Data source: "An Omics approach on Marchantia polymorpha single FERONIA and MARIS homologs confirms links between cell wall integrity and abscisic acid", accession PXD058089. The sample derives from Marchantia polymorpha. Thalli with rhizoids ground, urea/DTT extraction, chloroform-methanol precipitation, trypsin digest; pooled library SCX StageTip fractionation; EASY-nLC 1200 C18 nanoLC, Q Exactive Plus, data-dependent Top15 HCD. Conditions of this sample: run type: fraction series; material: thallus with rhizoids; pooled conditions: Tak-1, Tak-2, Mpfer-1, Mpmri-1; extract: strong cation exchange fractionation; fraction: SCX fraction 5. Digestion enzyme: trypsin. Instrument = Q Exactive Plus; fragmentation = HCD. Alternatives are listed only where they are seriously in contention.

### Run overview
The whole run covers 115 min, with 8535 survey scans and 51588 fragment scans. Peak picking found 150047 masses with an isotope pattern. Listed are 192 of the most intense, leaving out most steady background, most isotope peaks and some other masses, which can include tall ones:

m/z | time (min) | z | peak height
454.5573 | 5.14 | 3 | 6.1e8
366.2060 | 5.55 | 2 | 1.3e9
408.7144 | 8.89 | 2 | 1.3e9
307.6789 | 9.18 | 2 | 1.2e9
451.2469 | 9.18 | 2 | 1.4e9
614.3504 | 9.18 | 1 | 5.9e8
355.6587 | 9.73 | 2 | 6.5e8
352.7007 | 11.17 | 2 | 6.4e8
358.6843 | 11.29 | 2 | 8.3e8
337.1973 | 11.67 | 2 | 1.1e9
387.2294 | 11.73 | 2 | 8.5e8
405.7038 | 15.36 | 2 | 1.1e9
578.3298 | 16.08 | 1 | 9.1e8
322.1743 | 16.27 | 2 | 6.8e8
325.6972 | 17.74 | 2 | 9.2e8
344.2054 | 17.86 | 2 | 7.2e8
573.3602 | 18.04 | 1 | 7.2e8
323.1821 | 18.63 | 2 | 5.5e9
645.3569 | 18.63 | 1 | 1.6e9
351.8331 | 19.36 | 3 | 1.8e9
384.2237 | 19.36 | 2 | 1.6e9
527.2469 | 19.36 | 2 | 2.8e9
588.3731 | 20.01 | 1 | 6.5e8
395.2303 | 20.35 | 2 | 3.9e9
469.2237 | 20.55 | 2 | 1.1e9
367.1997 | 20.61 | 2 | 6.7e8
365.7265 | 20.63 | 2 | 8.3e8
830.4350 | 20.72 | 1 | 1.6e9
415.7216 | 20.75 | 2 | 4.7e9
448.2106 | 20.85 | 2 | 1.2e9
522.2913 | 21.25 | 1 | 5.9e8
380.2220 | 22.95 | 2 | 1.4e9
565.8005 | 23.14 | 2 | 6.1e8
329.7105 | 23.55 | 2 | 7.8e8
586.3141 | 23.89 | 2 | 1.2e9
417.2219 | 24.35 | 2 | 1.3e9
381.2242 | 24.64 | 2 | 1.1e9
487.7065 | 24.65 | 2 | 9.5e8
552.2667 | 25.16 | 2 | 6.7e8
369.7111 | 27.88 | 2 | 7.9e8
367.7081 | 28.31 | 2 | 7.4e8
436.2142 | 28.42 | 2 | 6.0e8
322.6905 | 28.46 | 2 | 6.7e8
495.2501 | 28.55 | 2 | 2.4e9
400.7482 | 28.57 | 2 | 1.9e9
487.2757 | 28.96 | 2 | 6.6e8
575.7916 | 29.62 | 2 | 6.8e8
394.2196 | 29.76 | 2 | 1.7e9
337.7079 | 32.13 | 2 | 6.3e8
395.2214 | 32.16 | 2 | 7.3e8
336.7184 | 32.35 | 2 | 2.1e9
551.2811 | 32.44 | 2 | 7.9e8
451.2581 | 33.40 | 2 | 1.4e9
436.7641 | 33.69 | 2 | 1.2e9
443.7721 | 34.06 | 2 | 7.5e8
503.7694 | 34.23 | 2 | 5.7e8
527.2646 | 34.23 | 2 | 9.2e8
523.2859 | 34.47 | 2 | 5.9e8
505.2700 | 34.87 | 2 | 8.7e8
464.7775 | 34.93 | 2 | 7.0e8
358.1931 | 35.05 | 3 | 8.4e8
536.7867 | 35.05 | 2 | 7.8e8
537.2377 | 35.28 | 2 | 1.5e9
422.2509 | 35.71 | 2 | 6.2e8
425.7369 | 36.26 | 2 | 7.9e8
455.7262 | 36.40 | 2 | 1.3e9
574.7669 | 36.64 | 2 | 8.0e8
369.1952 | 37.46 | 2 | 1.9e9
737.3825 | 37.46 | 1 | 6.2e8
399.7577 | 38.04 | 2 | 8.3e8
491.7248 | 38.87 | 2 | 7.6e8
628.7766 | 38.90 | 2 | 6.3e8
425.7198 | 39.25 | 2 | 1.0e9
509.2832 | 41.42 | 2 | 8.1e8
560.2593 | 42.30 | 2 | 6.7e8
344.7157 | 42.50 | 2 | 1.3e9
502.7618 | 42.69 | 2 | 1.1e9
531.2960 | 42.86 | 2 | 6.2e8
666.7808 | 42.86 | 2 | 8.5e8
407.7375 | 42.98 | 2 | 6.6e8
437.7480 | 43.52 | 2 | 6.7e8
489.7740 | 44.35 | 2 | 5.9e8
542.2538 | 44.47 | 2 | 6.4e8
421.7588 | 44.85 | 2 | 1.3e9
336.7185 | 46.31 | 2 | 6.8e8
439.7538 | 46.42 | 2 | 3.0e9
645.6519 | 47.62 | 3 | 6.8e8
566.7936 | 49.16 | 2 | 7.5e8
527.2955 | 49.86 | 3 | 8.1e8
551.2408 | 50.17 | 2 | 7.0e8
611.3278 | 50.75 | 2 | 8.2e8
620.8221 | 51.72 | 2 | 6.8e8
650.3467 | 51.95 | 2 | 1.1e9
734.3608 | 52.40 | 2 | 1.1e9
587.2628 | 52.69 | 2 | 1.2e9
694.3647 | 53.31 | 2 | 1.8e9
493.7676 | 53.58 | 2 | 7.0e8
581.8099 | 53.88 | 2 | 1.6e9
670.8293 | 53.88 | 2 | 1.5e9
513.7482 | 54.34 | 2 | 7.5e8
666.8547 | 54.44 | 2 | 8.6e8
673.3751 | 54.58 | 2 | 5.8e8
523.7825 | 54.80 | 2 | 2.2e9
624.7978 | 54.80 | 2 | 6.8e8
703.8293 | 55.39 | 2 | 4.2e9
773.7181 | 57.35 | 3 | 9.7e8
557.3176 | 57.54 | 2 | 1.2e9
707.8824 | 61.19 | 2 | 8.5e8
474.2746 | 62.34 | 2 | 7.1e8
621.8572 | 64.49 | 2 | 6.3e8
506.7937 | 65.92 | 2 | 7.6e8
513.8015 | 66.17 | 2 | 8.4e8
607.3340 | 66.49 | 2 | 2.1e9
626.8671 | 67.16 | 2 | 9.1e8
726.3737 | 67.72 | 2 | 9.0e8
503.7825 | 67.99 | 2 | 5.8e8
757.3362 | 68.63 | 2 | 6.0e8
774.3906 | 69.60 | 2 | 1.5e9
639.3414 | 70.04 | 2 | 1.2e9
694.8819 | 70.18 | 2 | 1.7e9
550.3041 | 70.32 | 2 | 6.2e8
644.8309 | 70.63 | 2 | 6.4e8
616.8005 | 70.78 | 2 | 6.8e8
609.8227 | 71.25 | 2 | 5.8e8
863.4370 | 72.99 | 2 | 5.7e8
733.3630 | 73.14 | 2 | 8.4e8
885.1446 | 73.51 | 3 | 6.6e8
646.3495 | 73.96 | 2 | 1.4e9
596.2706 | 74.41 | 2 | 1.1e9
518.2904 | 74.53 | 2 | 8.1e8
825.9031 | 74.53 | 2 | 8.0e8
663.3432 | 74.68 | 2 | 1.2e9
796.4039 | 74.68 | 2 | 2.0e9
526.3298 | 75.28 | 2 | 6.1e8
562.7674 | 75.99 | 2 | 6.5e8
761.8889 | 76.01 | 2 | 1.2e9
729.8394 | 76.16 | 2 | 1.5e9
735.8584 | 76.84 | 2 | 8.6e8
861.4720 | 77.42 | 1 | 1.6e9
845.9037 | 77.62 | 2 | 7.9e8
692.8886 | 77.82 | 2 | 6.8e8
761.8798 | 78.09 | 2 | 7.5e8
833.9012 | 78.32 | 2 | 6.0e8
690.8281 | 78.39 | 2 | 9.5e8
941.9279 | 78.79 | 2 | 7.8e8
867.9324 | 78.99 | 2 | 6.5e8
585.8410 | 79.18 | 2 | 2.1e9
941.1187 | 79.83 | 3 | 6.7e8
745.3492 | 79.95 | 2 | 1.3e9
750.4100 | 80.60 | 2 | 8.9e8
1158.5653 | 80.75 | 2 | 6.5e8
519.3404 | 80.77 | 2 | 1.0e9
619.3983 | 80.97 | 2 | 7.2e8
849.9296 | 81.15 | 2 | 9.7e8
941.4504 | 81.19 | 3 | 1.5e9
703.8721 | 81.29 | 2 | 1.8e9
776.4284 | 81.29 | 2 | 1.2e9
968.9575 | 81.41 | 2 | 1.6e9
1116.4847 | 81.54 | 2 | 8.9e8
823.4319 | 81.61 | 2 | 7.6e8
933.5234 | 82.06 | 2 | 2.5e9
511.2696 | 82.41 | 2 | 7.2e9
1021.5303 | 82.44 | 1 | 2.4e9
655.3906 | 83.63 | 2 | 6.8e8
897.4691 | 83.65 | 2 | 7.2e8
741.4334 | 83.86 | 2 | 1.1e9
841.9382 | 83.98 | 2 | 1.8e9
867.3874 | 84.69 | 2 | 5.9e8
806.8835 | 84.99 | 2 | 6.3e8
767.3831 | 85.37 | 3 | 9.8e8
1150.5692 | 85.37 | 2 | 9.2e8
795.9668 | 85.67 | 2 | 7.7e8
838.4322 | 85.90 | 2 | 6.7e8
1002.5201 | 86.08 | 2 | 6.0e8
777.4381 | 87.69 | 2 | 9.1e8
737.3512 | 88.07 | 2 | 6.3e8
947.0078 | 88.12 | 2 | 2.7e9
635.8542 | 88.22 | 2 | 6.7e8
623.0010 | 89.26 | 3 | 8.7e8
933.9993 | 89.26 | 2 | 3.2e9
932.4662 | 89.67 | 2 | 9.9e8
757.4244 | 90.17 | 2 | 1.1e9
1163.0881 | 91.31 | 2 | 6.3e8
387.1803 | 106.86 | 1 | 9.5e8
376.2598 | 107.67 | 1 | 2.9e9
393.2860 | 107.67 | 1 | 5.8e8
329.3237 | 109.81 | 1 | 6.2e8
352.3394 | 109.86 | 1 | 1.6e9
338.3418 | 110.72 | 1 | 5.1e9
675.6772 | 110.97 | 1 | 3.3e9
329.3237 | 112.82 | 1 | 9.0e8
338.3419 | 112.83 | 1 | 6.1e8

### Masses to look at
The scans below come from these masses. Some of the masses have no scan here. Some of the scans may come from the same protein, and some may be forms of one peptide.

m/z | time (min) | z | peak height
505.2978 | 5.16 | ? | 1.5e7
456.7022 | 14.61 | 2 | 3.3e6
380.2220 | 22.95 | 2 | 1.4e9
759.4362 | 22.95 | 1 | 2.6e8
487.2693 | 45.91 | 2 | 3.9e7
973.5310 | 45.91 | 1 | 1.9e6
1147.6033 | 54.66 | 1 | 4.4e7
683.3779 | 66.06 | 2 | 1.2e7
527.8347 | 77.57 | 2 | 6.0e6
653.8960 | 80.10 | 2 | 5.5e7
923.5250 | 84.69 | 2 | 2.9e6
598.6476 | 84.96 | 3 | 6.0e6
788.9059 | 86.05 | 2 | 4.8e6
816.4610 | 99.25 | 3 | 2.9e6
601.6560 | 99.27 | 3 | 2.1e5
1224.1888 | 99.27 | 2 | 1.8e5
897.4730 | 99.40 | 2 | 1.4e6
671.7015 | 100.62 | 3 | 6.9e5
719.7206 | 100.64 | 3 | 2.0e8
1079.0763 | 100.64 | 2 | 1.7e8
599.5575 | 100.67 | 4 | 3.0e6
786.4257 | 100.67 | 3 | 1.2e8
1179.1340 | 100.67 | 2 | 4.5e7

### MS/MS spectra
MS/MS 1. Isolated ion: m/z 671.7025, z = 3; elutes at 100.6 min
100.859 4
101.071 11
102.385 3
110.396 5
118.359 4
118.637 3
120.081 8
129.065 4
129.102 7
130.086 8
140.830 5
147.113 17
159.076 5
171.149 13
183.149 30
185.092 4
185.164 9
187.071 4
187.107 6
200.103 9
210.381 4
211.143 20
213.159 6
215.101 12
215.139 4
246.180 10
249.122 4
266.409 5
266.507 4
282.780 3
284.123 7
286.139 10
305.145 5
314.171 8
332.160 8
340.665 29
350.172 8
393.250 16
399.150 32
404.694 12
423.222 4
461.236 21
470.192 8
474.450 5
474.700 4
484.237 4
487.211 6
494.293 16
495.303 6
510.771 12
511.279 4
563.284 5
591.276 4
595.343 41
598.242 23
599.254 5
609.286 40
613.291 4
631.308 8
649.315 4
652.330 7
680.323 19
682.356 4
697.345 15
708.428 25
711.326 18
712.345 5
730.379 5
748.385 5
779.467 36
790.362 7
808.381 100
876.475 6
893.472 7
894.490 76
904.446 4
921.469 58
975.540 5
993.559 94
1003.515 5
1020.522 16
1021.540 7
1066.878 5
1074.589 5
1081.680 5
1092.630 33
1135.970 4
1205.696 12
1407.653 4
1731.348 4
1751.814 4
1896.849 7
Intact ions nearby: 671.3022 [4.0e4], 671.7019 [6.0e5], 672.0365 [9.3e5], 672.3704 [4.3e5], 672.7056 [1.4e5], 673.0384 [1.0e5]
Likeliest peptide: PLPDADAQLVVDALTTFVK (0.99)
Source protein: Uncharacterized protein (MARPO_0112s0050, A0A2R6WC40)
Assigned peaks: 808.381 is b8, 993.559 is y9, 894.490 is y8, 921.469 is b9, 595.343 is y5, 609.286 is b6, 779.467 is y7, 1092.630 is y10, 399.150 is int PDAD, 183.149 is a2, 708.428 is y6, 598.242 is int PDADAQ, 211.143 is b2, 680.323 is b7, 147.113 is y1, 1020.522 is b10, 393.250 is y3, 494.293 is y4, 215.101 is int VD, 1205.696 is y11, 101.071 is immonium Q, 246.180 is y2, 286.139 is int VDA, 185.164 is int LV-CO, 200.103 is int AQ, 120.081 is immonium F, 332.160 is int TTF-H2O, 350.172 is int TTF, 314.171 is int VVD, 130.086 is y1-NH3, 893.472 is y17-NH3(2+), 284.123 is int PDA, 790.362 is b8-H2O, 652.330 is a7, 129.102 is y1-H2O, 213.159 is int LV, 187.107 is int VD-CO, 876.475 is y8-H2O, 1003.515 is b10-NH3, 975.540 is y9-H2O, 159.076 is int DA-CO, 423.222 is b4, 591.276 is b6-H2O, 187.071 is int DA, 904.446 is b9-NH3, 215.139 is int LT, 249.122 is int TF

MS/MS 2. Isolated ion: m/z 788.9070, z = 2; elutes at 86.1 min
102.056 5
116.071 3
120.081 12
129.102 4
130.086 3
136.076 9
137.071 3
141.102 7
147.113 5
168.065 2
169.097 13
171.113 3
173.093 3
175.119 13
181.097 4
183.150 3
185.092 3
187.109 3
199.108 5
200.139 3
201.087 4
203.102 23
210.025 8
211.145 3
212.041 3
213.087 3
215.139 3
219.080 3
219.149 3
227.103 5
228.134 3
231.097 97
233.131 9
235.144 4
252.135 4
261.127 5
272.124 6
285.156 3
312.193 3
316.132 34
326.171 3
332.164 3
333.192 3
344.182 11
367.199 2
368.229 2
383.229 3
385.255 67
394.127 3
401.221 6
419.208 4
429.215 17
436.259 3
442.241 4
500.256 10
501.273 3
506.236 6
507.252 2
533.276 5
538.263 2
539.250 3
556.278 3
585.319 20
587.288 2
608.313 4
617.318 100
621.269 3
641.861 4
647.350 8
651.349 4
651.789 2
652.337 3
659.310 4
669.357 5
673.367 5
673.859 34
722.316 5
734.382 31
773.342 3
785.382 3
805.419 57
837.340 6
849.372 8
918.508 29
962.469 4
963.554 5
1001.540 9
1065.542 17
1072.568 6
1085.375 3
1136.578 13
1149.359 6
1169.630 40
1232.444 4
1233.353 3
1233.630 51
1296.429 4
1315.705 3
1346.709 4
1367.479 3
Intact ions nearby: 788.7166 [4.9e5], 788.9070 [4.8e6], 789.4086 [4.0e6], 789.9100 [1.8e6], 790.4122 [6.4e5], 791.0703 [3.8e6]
Likeliest peptide: TELPAM[Oxidation]IASFDPIR (0.99)
Source protein: Uncharacterized protein (MARPO_0112s0050, A0A2R6WC40)
Assigned peaks: 617.318 is y11(2+), 231.097 is b2, 385.255 is y3, 805.419 is y7, 1233.630 is y11, 1169.630 is y11-CH4SO, 673.859 is y12(2+), 316.132 is int PAM[Oxidation], 734.382 is y6, 918.508 is y8, 203.102 is a2, 585.319 is y11-CH4SO(2+), 1065.542 is y9, 429.215 is int LPAM[Oxidation], 1136.578 is y10, 175.119 is y1, 169.097 is int PA, 120.081 is immonium F, 344.182 is b3, 500.256 is int PAM[Oxidation]IA, 233.131 is int M[Oxidation]I-CO, 1001.540 is y9-CH4SO, 647.350 is y5, 141.102 is int PA-CO, 102.056 is immonium E, 261.127 is int M[Oxidation]I, 533.276 is y9(2+), 1346.709 is y12, 608.313 is y11-H2O(2+), 659.310 is b6, 641.861 is y12-CH4SO(2+), 326.171 is b3-H2O, 211.145 is int LP, 332.164 is int AM[Oxidation]I, 183.150 is int LP-CO, 501.273 is y9-CH4SO(2+), 219.080 is int AM[Oxidation], 213.087 is b2-H2O, 368.229 is y3-NH3, 587.288 is int PAM[Oxidation]IAS

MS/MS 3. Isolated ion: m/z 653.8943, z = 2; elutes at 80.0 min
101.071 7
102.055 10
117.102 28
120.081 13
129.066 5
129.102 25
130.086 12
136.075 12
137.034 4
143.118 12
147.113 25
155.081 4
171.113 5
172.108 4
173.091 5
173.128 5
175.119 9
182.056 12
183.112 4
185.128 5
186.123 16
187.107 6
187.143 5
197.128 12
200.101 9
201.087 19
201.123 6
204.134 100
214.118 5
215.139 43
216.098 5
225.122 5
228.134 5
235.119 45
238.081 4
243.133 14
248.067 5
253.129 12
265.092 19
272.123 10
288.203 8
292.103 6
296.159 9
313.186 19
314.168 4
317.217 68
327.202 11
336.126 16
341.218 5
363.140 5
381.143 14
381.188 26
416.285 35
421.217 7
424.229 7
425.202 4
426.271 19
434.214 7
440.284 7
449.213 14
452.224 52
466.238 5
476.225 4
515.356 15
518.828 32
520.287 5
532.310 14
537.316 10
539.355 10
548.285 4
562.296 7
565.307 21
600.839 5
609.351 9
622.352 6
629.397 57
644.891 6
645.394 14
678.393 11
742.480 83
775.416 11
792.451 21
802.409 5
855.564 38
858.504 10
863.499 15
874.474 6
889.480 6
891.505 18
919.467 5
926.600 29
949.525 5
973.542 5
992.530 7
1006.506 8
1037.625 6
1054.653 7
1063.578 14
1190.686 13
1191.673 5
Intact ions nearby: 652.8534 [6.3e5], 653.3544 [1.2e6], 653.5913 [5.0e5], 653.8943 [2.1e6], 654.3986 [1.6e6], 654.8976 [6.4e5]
Likeliest peptide: VH[Oxidation]QALLNVVIGK (0.75); anything else (0.25)
Source protein: Uncharacterized protein (MARPO_0112s0050, A0A2R6WC40), if the peptide is right
Assigned peaks: 204.134 is y2, 742.480 is y7, 317.217 is y3, 629.397 is y6, 452.224 is b4, 235.119 is b2-H2O, 855.564 is y8, 416.285 is y4, 926.600 is y9, 381.188 is b3, 129.102 is y1-H2O, 147.113 is y1, 565.307 is b5, 426.271 is int QALL, 313.186 is int QAL, 891.505 is b8, 186.123 is y2-H2O, 515.356 is y5, 1190.686 is y11-NH3, 130.086 is y1-NH3, 143.118 is int IG-CO, 253.129 is b2, 327.202 is int LNV, 678.393 is b6, 537.316 is a5, 200.101 is int QA, 440.284 is int LLNV, 424.229 is a4, 434.214 is b4-H2O, 1054.653 is y10, 101.071 is immonium Q, 874.474 is b8-NH3, 644.891 is precursor-H2O(2+), 187.107 is y2-NH3, 1037.625 is y10-NH3, 466.238 is int H[Oxidation]QAL, 171.113 is int IG, 214.118 is int NV, 973.542 is b9-NH3, 341.218 is int LLN, 228.134 is int LN, 185.128 is int AL, 548.285 is b5-NH3, 172.108 is int QA-CO

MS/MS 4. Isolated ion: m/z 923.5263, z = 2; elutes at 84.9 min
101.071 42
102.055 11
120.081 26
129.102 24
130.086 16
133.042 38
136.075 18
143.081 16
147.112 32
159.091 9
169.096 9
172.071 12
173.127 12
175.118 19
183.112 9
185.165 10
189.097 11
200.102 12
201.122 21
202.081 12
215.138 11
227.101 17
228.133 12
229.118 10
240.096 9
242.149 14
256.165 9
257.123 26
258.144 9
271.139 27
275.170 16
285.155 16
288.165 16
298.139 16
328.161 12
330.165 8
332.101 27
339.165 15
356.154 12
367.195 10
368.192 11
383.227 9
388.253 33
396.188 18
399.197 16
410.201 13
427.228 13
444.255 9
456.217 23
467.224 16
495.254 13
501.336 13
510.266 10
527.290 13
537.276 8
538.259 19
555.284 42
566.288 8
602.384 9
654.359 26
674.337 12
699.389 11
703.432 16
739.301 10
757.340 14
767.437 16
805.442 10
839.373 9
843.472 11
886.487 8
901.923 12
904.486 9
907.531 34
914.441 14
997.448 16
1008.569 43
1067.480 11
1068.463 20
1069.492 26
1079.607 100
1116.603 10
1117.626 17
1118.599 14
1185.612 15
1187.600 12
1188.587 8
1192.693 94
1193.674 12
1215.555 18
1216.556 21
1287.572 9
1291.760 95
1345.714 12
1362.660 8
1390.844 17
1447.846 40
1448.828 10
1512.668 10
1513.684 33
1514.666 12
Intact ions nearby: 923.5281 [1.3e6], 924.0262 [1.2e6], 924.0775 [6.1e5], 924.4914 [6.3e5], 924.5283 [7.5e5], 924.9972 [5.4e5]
Likeliest peptide: AAQQGVVIATGFTTIIQK (0.99)
Source protein: Uncharacterized protein (MARPO_0112s0050, A0A2R6WC40)
Assigned peaks: 1079.607 is y10, 1291.760 is y12, 1192.693 is y11, 1008.569 is y9, 555.284 is b6, 101.071 is immonium Q, 1447.846 is y14, 907.531 is y8, 388.253 is y3, 147.112 is y1, 271.139 is b3, 654.359 is b7, 120.081 is immonium F, 257.123 is int QQ, 129.102 is y1-H2O, 456.217 is b5, 538.259 is b6-NH3, 767.437 is b8, 285.155 is int QGV, 399.197 is b4, 703.432 is y6, 143.081 is b2, 275.170 is y2, 130.086 is y1-NH3, 242.149 is int IQ, 527.290 is a6, 501.336 is y4, 328.161 is int AQQ, 1345.714 is b14, 200.102 is int AQ, 843.472 is y16-H2O(2+), 215.138 is int TI, 602.384 is y5, 258.144 is y2-NH3, 256.165 is int GVV, 537.276 is b6-H2O

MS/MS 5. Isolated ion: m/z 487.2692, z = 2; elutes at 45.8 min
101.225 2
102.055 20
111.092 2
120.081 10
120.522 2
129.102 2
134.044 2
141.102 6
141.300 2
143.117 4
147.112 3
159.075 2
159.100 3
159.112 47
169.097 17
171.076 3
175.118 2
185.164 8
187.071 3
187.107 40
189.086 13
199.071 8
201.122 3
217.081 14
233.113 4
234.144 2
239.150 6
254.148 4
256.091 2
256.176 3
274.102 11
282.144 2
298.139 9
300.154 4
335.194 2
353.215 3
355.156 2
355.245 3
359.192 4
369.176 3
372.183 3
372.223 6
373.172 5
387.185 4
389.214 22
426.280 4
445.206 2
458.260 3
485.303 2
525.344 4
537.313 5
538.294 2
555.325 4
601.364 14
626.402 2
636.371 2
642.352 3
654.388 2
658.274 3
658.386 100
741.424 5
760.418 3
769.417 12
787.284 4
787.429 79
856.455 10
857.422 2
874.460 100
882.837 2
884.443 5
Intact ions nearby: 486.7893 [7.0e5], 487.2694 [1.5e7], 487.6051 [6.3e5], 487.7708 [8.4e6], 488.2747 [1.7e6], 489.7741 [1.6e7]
Likeliest peptide: VSEGIVRVD (0.99)
Source protein: Uncharacterized protein (MARPO_0112s0050, A0A2R6WC40)
Assigned peaks: 658.386 is y6, 874.460 is y8, 787.429 is y7, 159.112 is a2, 187.107 is b2, 389.214 is y3, 102.055 is immonium E, 169.097 is b2-H2O, 601.364 is y5, 217.081 is int SE, 189.086 is int SE-CO, 769.417 is y7-H2O, 274.102 is int SEG, 856.455 is y8-H2O, 298.139 is b3-H2O, 199.071 is int SE-H2O, 741.424 is b7, 373.172 is b4, 426.280 is int GIVR, 233.113 is y2, 300.154 is int EGI, 387.185 is int SEGI, 256.176 is int VR, 355.245 is int VRV, 187.071 is int EG, 372.183 is y3-NH3, 134.044 is y1, 159.075 is int EG-CO, 282.144 is int EGI-H2O, 256.091 is int SEG-H2O, 355.156 is b4-H2O

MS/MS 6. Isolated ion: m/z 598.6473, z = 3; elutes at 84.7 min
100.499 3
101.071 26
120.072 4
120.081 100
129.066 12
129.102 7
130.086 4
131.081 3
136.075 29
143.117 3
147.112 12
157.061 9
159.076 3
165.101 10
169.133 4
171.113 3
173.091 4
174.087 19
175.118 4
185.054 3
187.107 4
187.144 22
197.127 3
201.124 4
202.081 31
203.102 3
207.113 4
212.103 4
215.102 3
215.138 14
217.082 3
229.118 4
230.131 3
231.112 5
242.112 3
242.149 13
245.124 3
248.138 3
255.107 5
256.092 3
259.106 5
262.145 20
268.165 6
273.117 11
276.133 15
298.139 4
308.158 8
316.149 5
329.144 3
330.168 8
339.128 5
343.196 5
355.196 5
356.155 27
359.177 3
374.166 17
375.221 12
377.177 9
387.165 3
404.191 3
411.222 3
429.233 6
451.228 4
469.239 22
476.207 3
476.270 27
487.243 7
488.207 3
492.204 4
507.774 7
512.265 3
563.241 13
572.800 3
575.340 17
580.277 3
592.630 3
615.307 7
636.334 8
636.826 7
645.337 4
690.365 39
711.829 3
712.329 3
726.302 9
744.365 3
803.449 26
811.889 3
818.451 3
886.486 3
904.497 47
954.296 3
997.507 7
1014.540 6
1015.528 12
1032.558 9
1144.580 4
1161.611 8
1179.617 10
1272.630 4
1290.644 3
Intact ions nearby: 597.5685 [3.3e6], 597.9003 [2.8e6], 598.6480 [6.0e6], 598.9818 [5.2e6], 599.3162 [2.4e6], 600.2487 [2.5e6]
Likeliest peptide: NSATIQFQTLDVTLDK (0.99)
Source protein: Uncharacterized protein (MARPO_0112s0050, A0A2R6WC40)
Assigned peaks: 120.081 is immonium F, 904.497 is y8, 690.365 is y6, 202.081 is b2, 356.155 is b4-H2O, 476.270 is y4, 803.449 is y7, 101.071 is immonium Q, 469.239 is b5-H2O, 187.144 is int TI-CO, 174.087 is a2, 374.166 is b4, 575.340 is y5, 276.133 is int QF, 215.138 is int TI, 242.149 is int IQ, 1015.528 is y9-NH3, 375.221 is y3, 147.112 is y1, 273.117 is b3, 1179.617 is y10, 1032.558 is y9, 1161.611 is y10-H2O, 615.307 is b6, 487.243 is b5, 129.102 is y1-H2O, 507.774 is y9-H2O(2+), 1014.540 is y9-H2O, 429.233 is int TLDV, 255.107 is b3-H2O, 343.196 is int TIQ, 316.149 is int DVT, 130.086 is y1-NH3, 298.139 is int DVT-H2O, 645.337 is y11-H2O(2+), 187.107 is int DV-CO, 201.124 is int VT, 229.118 is int LD, 173.091 is int AT, 404.191 is int QFQ, 159.076 is int SA, 245.124 is a3, 185.054 is b2-NH3, 886.486 is y8-H2O, 744.365 is b7-H2O, 1290.644 is y11-NH3, 256.092 is b3-NH3, 248.138 is int QF-CO, 215.102 is int DV, 131.081 is int SA-CO, 197.127 is int TI-H2O

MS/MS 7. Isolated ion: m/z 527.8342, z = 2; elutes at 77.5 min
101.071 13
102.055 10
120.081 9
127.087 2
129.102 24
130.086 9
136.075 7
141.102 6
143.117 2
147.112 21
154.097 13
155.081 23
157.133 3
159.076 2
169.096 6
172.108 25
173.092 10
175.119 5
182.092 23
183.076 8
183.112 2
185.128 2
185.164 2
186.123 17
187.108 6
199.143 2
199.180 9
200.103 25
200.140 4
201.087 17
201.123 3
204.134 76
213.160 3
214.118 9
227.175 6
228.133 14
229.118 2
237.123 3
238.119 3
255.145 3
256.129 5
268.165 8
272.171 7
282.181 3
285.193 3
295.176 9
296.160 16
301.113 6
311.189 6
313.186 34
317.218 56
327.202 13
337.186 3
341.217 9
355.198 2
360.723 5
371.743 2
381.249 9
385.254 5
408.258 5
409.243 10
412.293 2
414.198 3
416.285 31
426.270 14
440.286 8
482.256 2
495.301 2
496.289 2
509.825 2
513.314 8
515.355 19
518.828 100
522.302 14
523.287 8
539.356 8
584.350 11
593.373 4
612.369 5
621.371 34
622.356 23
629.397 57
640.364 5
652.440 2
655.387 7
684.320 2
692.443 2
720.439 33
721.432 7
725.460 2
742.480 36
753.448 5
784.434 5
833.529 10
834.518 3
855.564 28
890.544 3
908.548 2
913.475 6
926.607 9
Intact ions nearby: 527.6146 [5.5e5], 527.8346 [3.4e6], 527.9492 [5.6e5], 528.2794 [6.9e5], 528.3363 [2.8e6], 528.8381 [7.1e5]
Likeliest peptide: QALLNVVIGK (0.99)
Source protein: Uncharacterized protein (MARPO_0112s0050, A0A2R6WC40)
Assigned peaks: 518.828 is precursor-H2O(2+), 204.134 is y2, 629.397 is y6, 317.218 is y3, 742.480 is y7, 621.371 is b6-H2O, 313.186 is b3, 720.439 is b7-H2O, 416.285 is y4, 855.564 is y8, 172.108 is a2, 200.103 is b2, 129.102 is y1-H2O, 622.356 is b6-NH3, 182.092 is b2-H2O, 147.112 is y1, 515.355 is y5, 186.123 is y2-H2O, 296.160 is b3-NH3, 228.133 is int LN, 426.270 is b4, 522.302 is b5-H2O, 327.202 is int LNV, 101.071 is a1, 409.243 is b4-NH3, 833.529 is b8-H2O, 199.180 is int LL-CO, 295.176 is b3-H2O, 130.086 is y1-NH3, 926.607 is y9, 214.118 is int NV, 341.217 is int LLN, 523.287 is b5-NH3, 183.076 is b2-NH3, 440.286 is int LLNV, 227.175 is int LL, 187.108 is y2-NH3, 408.258 is b4-H2O, 612.369 is y6-NH3, 200.140 is int LN-CO, 890.544 is b9-H2O, 213.160 is int VI, 285.193 is a3, 157.133 is int AL-CO, 185.164 is int VI-CO, 199.143 is int VV, 371.743 is y7(2+), 185.128 is int AL, 725.460 is y7-NH3, 908.548 is b9

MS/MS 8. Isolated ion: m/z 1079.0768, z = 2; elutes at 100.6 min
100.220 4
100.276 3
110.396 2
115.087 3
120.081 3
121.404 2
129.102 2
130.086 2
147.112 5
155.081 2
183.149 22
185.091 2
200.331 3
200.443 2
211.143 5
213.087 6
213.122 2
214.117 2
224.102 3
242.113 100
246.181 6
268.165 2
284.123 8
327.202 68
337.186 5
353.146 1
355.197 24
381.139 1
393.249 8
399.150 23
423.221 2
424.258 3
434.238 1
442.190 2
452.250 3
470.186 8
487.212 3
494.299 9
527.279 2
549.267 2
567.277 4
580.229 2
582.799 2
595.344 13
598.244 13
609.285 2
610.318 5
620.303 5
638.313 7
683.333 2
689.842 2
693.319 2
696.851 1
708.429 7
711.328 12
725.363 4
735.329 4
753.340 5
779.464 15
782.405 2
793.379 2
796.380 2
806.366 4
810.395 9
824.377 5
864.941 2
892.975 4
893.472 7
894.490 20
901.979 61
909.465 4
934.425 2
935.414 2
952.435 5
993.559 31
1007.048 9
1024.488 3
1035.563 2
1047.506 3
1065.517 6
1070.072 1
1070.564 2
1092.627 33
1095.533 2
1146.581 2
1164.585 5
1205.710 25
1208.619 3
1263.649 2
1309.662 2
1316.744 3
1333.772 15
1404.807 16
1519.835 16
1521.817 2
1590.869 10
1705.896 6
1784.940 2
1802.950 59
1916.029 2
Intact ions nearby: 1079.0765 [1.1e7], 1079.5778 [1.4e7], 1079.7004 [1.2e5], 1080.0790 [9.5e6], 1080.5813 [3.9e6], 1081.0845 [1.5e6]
Against scan 1, this peptide measures about 144.05 Da heavier. The two peak together, so the shorter may have broken off the longer in the ion source. Shared peaks include that scan's y4, y5, y6, y7, y8, y9, y10 and y11. Moved by the same mass: that scan's b2 to 355.197 (b4 here), b4 to 567.277 (b6 here), b6 to 753.340 (b8 here), b7 to 824.377 (b9 here), b8 to 952.435 (b10 here).
Likeliest peptide: SGPLPDADAQLVVDALTTFVK (0.99)
Source protein: Uncharacterized protein (MARPO_0112s0050, A0A2R6WC40)
Assigned peaks: 242.113 is b3, 327.202 is a4, 901.979 is y17(2+), 1802.950 is y17, 1092.627 is y10, 993.559 is y9, 1205.710 is y11, 355.197 is b4, 399.150 is int PDAD, 183.149 is int PL-CO, 894.490 is y8, 1404.807 is y13, 1519.835 is y14, 1333.772 is y12, 779.464 is y7, 595.344 is y5, 598.244 is int PDADAQ, 1590.869 is y15, 1007.048 is y19(2+), 494.299 is y4, 470.186 is int PDADA, 393.249 is y3, 284.123 is int PDA, 893.472 is y17-NH3(2+), 638.313 is b7, 708.429 is y6, 1705.896 is y16, 246.181 is y2, 1065.517 is b11, 213.087 is int PD, 753.340 is b8, 337.186 is b4-H2O, 620.303 is b7-H2O, 1164.585 is b12, 211.143 is int PL, 952.435 is b10, 147.112 is y1, 610.318 is a7, 824.377 is b9, 567.277 is b6, 806.366 is b9-H2O, 735.329 is b8-H2O, 892.975 is y17-H2O(2+), 452.250 is b5, 424.258 is a5, 1047.506 is b11-H2O, 1316.744 is y12-NH3, 224.102 is b3-H2O, 120.081 is immonium F, 1070.564 is precursor-NH3(2+), 1784.940 is y17-H2O, 549.267 is b6-H2O, 423.221 is int PLPD, 1263.649 is b13, 609.285 is int PLPDAD, 934.425 is b10-H2O, 268.165 is int GPL, 1916.029 is y18, 1035.563 is y20(2+), 214.117 is a3, 935.414 is b10-NH3, 129.102 is y1-H2O, 155.081 is int GP, 1146.581 is b12-H2O, 796.380 is a9, 185.091 is int PD-CO, 130.086 is y1-NH3, 1070.072 is precursor-H2O(2+), 434.238 is b5-H2O

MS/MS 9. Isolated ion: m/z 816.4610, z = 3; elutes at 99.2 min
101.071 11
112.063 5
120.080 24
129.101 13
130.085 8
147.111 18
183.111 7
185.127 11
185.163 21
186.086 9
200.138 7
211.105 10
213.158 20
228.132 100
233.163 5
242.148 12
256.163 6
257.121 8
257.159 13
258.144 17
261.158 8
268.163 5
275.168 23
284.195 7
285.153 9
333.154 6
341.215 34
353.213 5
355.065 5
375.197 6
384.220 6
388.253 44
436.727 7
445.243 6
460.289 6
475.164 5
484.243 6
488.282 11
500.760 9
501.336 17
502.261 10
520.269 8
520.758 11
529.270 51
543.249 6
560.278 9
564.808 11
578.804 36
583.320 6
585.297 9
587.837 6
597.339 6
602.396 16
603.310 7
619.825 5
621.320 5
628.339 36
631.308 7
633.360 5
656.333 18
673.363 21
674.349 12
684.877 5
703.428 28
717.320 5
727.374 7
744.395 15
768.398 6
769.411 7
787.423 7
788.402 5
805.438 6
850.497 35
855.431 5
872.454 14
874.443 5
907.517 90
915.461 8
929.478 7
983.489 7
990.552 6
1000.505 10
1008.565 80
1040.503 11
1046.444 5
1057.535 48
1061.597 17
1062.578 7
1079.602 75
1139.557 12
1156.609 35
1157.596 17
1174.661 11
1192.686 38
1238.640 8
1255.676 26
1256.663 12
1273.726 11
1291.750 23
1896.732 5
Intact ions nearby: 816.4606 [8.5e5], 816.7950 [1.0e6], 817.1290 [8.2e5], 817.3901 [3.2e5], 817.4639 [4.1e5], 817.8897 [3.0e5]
Against scan 4, the neutral mass is about 601.32 Da heavier. Recurring here: that scan's y3, y4, y6, y8, y9, y10, y11 and y12. Shifted by that mass: that scan's b2 to 744.395 (b7 here), b3 to 872.454 (b8 here), b4 to 1000.505 (b9 here), b5 to 1057.535 (b10 here), b6 to 1156.609 (b11 here).
Likeliest peptide: INIFNAAQQGVVIATGFTTIIQK (0.99)
Source protein: Uncharacterized protein (MARPO_0112s0050, A0A2R6WC40)
Assigned peaks: 228.132 is b2, 907.517 is y8, 1008.565 is y9, 1079.602 is y10, 1057.535 is b10, 388.253 is y3, 1192.686 is y11, 850.497 is y7, 1156.609 is b11, 341.215 is b3, 703.428 is y6, 1255.676 is b12, 120.080 is immonium F, 1291.750 is y12, 275.168 is y2, 185.163 is int VI-CO, 673.363 is b6, 213.158 is int VI, 147.111 is y1, 656.333 is b6-NH3, 1061.597 is y10-H2O, 258.144 is y2-NH3, 501.336 is y4, 744.395 is b7, 872.454 is b8, 257.159 is y2-H2O, 129.101 is y1-H2O, 242.148 is int IQ, 185.127 is int IA, 488.282 is b4, 101.071 is immonium Q, 1040.503 is b10-NH3, 1000.505 is b9, 211.105 is b2-NH3, 585.297 is b5-NH3, 285.153 is int QGV, 186.086 is int NA, 130.085 is y1-NH3, 261.158 is int IF, 1238.640 is b12-NH3, 257.121 is int QQ, 284.195 is int VIA, 1062.578 is y10-NH3, 727.374 is b7-NH3, 983.489 is b9-NH3, 200.138 is a2, 256.163 is int GVV, 990.552 is y9-H2O, 333.154 is int FNA, 587.837 is y11-H2O(2+), 375.197 is int NIF, 384.220 is int QGVV, 460.289 is a4, 855.431 is b8-NH3, 233.163 is int IF-CO

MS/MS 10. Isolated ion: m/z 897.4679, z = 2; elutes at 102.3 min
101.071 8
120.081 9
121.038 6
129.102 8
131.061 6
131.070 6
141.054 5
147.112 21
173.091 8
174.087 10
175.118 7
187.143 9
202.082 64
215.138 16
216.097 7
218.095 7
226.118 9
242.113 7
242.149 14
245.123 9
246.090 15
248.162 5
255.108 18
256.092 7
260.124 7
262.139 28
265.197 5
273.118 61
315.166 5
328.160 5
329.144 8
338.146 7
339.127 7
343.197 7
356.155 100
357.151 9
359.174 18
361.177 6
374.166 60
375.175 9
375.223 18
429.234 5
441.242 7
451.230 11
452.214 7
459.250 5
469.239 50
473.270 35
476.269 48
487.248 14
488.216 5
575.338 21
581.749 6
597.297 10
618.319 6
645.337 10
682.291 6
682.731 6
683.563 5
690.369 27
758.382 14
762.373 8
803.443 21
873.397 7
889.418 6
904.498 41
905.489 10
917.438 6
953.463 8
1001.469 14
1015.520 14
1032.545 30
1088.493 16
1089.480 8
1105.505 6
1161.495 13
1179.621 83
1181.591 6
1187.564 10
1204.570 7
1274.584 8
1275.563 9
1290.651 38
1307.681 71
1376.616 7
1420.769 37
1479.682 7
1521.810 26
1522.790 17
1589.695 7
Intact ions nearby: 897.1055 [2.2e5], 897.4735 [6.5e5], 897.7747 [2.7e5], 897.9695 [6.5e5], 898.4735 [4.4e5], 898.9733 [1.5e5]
Same neutral mass as scan 6, at another charge, but 18 min later. Shared peaks include that scan's y3, y4, y5, y6, y7, y8, y9 and y10.
Likeliest peptide: NSATIQFQTLDVTLDK (0.99)
Source protein: Uncharacterized protein (MARPO_0112s0050, A0A2R6WC40)
Assigned peaks: 356.155 is b4-H2O, 1179.621 is y10, 1307.681 is y11, 202.082 is b2, 273.118 is b3, 374.166 is b4, 469.239 is b5-H2O, 476.269 is y4, 904.498 is y8, 1290.651 is y11-NH3, 1420.769 is y12, 1032.545 is y9, 262.139 is y2, 690.369 is y6, 1521.810 is y13, 147.112 is y1, 803.443 is y7, 575.338 is y5, 375.223 is y3, 255.108 is b3-H2O, 215.138 is int TI, 1015.520 is y9-NH3, 242.149 is int IQ, 487.248 is b5, 174.087 is a2, 645.337 is y11-H2O(2+), 597.297 is b6-H2O, 120.081 is immonium F, 187.143 is int TI-CO, 245.123 is a3, 129.102 is y1-H2O, 173.091 is int AT, 762.373 is b7, 101.071 is immonium Q, 242.113 is int SAT-H2O, 256.092 is b3-NH3, 260.124 is int SAT, 343.197 is int TIQ, 429.234 is int TLDV

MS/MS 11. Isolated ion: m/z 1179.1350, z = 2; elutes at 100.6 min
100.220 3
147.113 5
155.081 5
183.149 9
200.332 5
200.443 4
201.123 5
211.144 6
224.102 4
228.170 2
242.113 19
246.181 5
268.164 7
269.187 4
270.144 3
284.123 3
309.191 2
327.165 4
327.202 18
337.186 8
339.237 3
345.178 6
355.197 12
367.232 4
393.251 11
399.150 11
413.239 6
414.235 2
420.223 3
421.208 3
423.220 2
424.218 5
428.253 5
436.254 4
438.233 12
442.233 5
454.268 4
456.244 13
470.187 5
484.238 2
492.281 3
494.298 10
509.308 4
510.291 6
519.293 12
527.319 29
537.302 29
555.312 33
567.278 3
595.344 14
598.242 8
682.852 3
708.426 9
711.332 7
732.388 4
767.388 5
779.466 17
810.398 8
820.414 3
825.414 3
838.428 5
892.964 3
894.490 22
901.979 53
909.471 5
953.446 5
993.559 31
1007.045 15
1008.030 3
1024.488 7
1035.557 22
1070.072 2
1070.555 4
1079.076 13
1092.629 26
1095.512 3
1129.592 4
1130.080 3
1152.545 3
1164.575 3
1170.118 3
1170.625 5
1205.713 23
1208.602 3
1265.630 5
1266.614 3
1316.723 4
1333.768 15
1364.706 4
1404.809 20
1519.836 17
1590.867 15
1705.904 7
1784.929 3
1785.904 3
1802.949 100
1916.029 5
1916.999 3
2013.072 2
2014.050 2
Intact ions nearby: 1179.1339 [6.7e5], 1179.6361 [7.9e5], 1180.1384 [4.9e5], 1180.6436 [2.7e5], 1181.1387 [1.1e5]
Relative to scan 8, this peptide measures about 200.12 Da heavier. The two peak together, so the shorter may have broken off the longer in the ion source. The peaks in common include that scan's y14, y15, y16, y17, y17(2+), y18, y19(2+) and y20(2+). Moved by the same mass: that scan's b3 to 442.233 (b5 here), b4 to 555.312 (b6 here), b6 to 767.388 (b8 here), b7 to 838.428 (b9 here), b8 to 953.446 (b10 here).
Likeliest peptide: VTSGPLPDADAQLVVDALTTFVK (0.99)
Source protein: Uncharacterized protein (MARPO_0112s0050, A0A2R6WC40)
Assigned peaks: 1802.949 is y17, 901.979 is y17(2+), 555.312 is b6, 993.559 is y9, 527.319 is a6, 537.302 is b6-H2O, 1092.629 is y10, 1205.713 is y11, 894.490 is y8, 1035.557 is y20(2+), 1404.809 is y13, 242.113 is int SGP, 1519.836 is y14, 779.466 is y7, 1007.045 is y19(2+), 1590.867 is y15, 1333.768 is y12, 595.344 is y5, 1079.076 is y21(2+), 355.197 is int SGPL, 393.251 is y3, 399.150 is int PDAD, 494.298 is y4, 708.426 is y6, 183.149 is int PL-CO, 598.242 is int PDADAQ, 1024.488 is b11, 268.164 is int GPL, 1705.904 is y16, 211.144 is int PL, 345.178 is b4, 246.181 is y2, 767.388 is b8, 1265.630 is b13, 1170.625 is precursor-NH3(2+), 838.428 is b9, 442.233 is b5, 424.218 is b5-H2O, 953.446 is b10, 1916.029 is y18, 470.187 is int PDADA, 155.081 is int GP, 201.123 is b2, 147.113 is y1, 1364.706 is b14, 224.102 is int SGP-H2O, 1129.592 is y22(2+), 1070.555 is y21-NH3(2+), 327.165 is b4-H2O, 1784.929 is y17-H2O, 1152.545 is b12, 892.964 is y17-H2O(2+), 1785.904 is y17-NH3, 1170.118 is precursor-H2O(2+), 284.123 is int PDA, 820.414 is b9-H2O, 270.144 is b3-H2O, 414.235 is a5, 2013.072 is y19, 1070.072 is y21-H2O(2+), 423.220 is int PLPD, 228.170 is y2-H2O

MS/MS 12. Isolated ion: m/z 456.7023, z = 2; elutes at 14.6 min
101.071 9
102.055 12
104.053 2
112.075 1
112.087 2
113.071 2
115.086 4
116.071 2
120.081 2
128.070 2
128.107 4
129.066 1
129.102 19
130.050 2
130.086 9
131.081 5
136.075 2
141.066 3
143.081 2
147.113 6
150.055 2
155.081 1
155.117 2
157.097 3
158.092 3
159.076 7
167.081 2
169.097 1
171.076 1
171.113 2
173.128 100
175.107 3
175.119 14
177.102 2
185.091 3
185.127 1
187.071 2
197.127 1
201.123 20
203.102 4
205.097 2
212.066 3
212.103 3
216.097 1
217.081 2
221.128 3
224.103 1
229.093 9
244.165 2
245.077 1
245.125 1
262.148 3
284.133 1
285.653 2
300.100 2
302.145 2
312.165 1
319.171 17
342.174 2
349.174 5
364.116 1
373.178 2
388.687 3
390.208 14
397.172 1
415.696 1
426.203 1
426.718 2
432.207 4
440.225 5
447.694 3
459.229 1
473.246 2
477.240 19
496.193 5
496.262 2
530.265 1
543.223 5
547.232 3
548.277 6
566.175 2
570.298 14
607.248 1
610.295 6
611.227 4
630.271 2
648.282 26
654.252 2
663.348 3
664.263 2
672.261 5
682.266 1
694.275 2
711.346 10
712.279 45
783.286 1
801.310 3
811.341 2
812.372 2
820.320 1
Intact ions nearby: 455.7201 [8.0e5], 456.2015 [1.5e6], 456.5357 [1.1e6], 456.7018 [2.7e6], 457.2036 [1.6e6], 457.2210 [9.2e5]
Likeliest peptide: TVTDM[Oxidation]SDK (0.98)
Source protein: Uncharacterized protein (MARPO_0112s0050, A0A2R6WC40)
Assigned peaks: 173.128 is a2, 712.279 is y6, 648.282 is y6-CH4SO, 201.123 is b2, 129.102 is y1-H2O, 130.086 is y1-NH3, 147.113 is y1, 349.174 is y3, 432.207 is y4-CH4SO, 611.227 is y5, 447.694 is precursor-H2O(2+), 547.232 is y5-CH4SO, 694.275 is y6-H2O, 104.053 is immonium M, 811.341 is y7, 364.116 is int TDM[Oxidation], 397.172 is y7-H2O(2+)

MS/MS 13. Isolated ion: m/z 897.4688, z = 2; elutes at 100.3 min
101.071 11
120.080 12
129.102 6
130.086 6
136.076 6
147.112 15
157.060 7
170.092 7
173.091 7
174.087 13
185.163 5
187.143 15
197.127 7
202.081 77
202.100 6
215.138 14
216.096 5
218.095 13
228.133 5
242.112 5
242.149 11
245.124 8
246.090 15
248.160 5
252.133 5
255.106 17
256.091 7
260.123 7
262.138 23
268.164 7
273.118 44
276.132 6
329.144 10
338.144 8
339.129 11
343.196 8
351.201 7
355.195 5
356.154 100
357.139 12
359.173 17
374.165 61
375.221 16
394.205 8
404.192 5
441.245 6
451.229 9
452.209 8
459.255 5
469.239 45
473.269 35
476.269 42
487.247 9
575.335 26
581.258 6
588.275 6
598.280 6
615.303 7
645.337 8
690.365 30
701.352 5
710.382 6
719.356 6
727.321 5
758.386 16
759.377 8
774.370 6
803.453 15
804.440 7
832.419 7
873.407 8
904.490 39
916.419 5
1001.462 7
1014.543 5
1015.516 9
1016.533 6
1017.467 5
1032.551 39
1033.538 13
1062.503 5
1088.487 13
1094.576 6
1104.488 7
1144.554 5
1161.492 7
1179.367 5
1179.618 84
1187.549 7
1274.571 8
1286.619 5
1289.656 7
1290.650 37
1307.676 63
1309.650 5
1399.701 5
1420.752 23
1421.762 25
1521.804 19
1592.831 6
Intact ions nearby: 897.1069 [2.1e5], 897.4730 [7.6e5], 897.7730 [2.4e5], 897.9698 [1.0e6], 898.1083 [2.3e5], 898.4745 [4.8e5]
Same precursor as scan 10, but 2 min earlier. Shared peaks include scan 10's y6, y7, y8, y9, y10, y11, y12 and y13.
Likeliest peptide: NSATIQFQTLDVTLDK (0.99)
Source protein: Uncharacterized protein (MARPO_0112s0050, A0A2R6WC40)
Assigned peaks: 356.154 is b4-H2O, 1179.618 is y10, 202.081 is b2, 1307.676 is y11, 374.165 is b4, 469.239 is b5-H2O, 273.118 is b3, 476.269 is y4, 1032.551 is y9, 904.490 is y8, 1290.650 is y11-NH3, 690.365 is y6, 575.335 is y5, 1421.762 is y12 isotope, 262.138 is y2, 1420.752 is y12, 1521.804 is y13, 255.106 is b3-H2O, 375.221 is y3, 803.453 is y7, 187.143 is int TI-CO, 147.112 is y1, 215.138 is int TI, 174.087 is a2, 120.080 is immonium F, 357.139 is b4-NH3, 101.071 is immonium Q, 242.149 is int IQ, 487.247 is b5, 1015.516 is y9-NH3, 645.337 is y11-H2O(2+), 873.407 is b8-NH3, 245.124 is a3, 343.196 is int TIQ, 256.091 is b3-NH3, 197.127 is int TI-H2O, 1289.656 is y11-H2O, 260.123 is int SAT, 173.091 is int AT, 615.303 is b6, 129.102 is y1-H2O, 598.280 is b6-NH3, 130.086 is y1-NH3, 1592.831 is y14, 276.132 is int QF, 242.112 is int SAT-H2O, 404.192 is int QFQ, 459.255 is a5, 1014.543 is y9-H2O

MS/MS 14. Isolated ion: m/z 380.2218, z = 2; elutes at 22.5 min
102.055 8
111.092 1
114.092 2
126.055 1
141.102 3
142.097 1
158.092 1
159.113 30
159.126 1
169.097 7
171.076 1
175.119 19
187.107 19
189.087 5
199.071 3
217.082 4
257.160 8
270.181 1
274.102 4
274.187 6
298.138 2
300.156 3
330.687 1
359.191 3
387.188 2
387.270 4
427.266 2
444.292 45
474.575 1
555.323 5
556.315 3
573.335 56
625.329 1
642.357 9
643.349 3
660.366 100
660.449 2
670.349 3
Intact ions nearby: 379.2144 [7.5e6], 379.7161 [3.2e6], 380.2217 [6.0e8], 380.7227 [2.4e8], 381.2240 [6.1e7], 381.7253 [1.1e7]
Relative to scan 5, the neutral mass is about 214.09 Da lighter. The peaks in common include that scan's b2. Shifted by that mass: scan 5's y3 to 175.119 (y1 here), y5 to 387.270 (y3 here), y6 to 444.292 (y4 here), y7 to 573.335 (y5 here), y8 to 660.366 (y6 here).
Likeliest peptide: VSEGIVR (0.99)
Source protein: Uncharacterized protein (MARPO_0112s0050, A0A2R6WC40)
Assigned peaks: 660.366 is y6, 573.335 is y5, 444.292 is y4, 159.113 is a2, 175.119 is y1, 187.107 is b2, 642.357 is y6-H2O, 102.055 is immonium E, 257.160 is y2-NH3, 169.097 is b2-H2O, 274.187 is y2, 555.323 is y5-H2O, 189.087 is int SE-CO, 217.082 is int SE, 387.270 is y3, 274.102 is int SEG, 199.071 is int SE-H2O, 300.156 is int EGI, 387.188 is int SEGI, 298.138 is b3-H2O, 427.266 is y4-NH3, 330.687 is y6(2+), 158.092 is y1-NH3, 270.181 is int GIV

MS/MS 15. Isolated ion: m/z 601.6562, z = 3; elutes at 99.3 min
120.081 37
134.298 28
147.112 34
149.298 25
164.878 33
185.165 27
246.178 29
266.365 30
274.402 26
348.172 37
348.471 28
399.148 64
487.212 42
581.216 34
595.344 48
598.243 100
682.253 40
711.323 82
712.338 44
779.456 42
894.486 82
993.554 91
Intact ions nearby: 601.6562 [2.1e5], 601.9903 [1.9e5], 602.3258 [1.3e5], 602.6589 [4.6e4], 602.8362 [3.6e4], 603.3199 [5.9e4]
Compared with scan 1, this peptide measures about 210.14 Da lighter. Shared peaks include scan 1's y1, y2, y5, y7, y8 and y9. Moved by the same mass: that scan's b6 to 399.148 (b4 here), b8 to 598.243 (b6 here), b9 to 711.323 (b7 here).
Likeliest peptide: PDADAQLVVDALTTFVK (0.99)
Source protein: Uncharacterized protein (MARPO_0112s0050, A0A2R6WC40)
Assigned peaks: 598.243 is b6, 993.554 is y9, 711.323 is b7, 894.486 is y8, 399.148 is b4, 595.344 is y5, 779.456 is y7, 120.081 is immonium F, 581.216 is b6-NH3, 147.112 is y1, 246.178 is y2

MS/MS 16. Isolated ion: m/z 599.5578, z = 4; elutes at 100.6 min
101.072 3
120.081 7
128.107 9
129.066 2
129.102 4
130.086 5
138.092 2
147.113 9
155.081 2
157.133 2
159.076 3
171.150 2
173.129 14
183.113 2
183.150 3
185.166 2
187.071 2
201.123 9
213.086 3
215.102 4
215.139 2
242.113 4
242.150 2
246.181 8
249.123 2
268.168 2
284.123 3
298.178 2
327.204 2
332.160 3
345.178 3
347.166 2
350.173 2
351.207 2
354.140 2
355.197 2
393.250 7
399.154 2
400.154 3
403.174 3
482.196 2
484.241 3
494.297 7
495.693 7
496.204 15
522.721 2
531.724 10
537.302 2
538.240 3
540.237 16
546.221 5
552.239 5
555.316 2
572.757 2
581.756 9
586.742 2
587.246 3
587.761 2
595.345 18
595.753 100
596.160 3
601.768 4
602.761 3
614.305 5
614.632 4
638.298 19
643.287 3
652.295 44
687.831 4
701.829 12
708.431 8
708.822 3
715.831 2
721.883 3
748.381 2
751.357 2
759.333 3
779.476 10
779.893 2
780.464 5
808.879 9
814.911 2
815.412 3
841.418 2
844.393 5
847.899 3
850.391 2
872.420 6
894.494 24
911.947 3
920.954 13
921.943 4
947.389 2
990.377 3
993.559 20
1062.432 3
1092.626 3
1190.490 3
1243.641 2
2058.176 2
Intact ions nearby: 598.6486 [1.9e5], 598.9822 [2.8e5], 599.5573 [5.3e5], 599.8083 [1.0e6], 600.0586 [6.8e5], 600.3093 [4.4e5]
Likeliest peptide: unidentified

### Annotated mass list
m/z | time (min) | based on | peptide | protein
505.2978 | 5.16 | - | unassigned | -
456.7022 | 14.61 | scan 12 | TVTDM[Oxidation]SDK | Uncharacterized protein (A0A2R6WC40)
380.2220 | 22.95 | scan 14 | VSEGIVR | Uncharacterized protein (A0A2R6WC40)
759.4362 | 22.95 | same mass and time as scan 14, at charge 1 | VSEGIVR | Uncharacterized protein (A0A2R6WC40)
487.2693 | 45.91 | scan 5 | VSEGIVRVD | Uncharacterized protein (A0A2R6WC40)
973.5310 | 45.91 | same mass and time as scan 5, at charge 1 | VSEGIVRVD | Uncharacterized protein (A0A2R6WC40)
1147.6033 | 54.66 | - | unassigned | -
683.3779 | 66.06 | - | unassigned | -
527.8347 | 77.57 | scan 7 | QALLNVVIGK | Uncharacterized protein (A0A2R6WC40)
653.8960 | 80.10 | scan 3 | VH[Oxidation]QALLNVVIGK (uncertain) | Uncharacterized protein (A0A2R6WC40), if the peptide is right
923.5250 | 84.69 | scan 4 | AAQQGVVIATGFTTIIQK | Uncharacterized protein (A0A2R6WC40)
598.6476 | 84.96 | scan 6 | NSATIQFQTLDVTLDK | Uncharacterized protein (A0A2R6WC40)
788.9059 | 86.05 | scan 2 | TELPAM[Oxidation]IASFDPIR | Uncharacterized protein (A0A2R6WC40)
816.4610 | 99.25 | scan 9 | INIFNAAQQGVVIATGFTTIIQK | Uncharacterized protein (A0A2R6WC40)
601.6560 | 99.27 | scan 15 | PDADAQLVVDALTTFVK | Uncharacterized protein (A0A2R6WC40)
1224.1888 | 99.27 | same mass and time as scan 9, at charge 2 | INIFNAAQQGVVIATGFTTIIQK | Uncharacterized protein (A0A2R6WC40)
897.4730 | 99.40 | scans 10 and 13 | NSATIQFQTLDVTLDK | Uncharacterized protein (A0A2R6WC40)
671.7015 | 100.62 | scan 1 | PLPDADAQLVVDALTTFVK | Uncharacterized protein (A0A2R6WC40)
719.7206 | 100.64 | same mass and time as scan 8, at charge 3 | SGPLPDADAQLVVDALTTFVK | Uncharacterized protein (A0A2R6WC40)
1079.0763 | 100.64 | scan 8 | SGPLPDADAQLVVDALTTFVK | Uncharacterized protein (A0A2R6WC40)
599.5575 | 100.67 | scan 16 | unassigned | -
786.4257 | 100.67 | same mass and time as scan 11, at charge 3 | VTSGPLPDADAQLVVDALTTFVK | Uncharacterized protein (A0A2R6WC40)
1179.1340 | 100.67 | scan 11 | VTSGPLPDADAQLVVDALTTFVK | Uncharacterized protein (A0A2R6WC40)

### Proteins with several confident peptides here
- Scans 1, 2, 4, 5, 6, 7, 8, 9, 10, 11, 12, 13, 14 and 15: 12 peptides of Uncharacterized protein (MARPO_0112s0050, A0A2R6WC40). These scans cover residues 135-148, 220-227, 235-266, 268-290, 293-302 and 342-357 of its 1076 residues. Scan 3 may belong here too.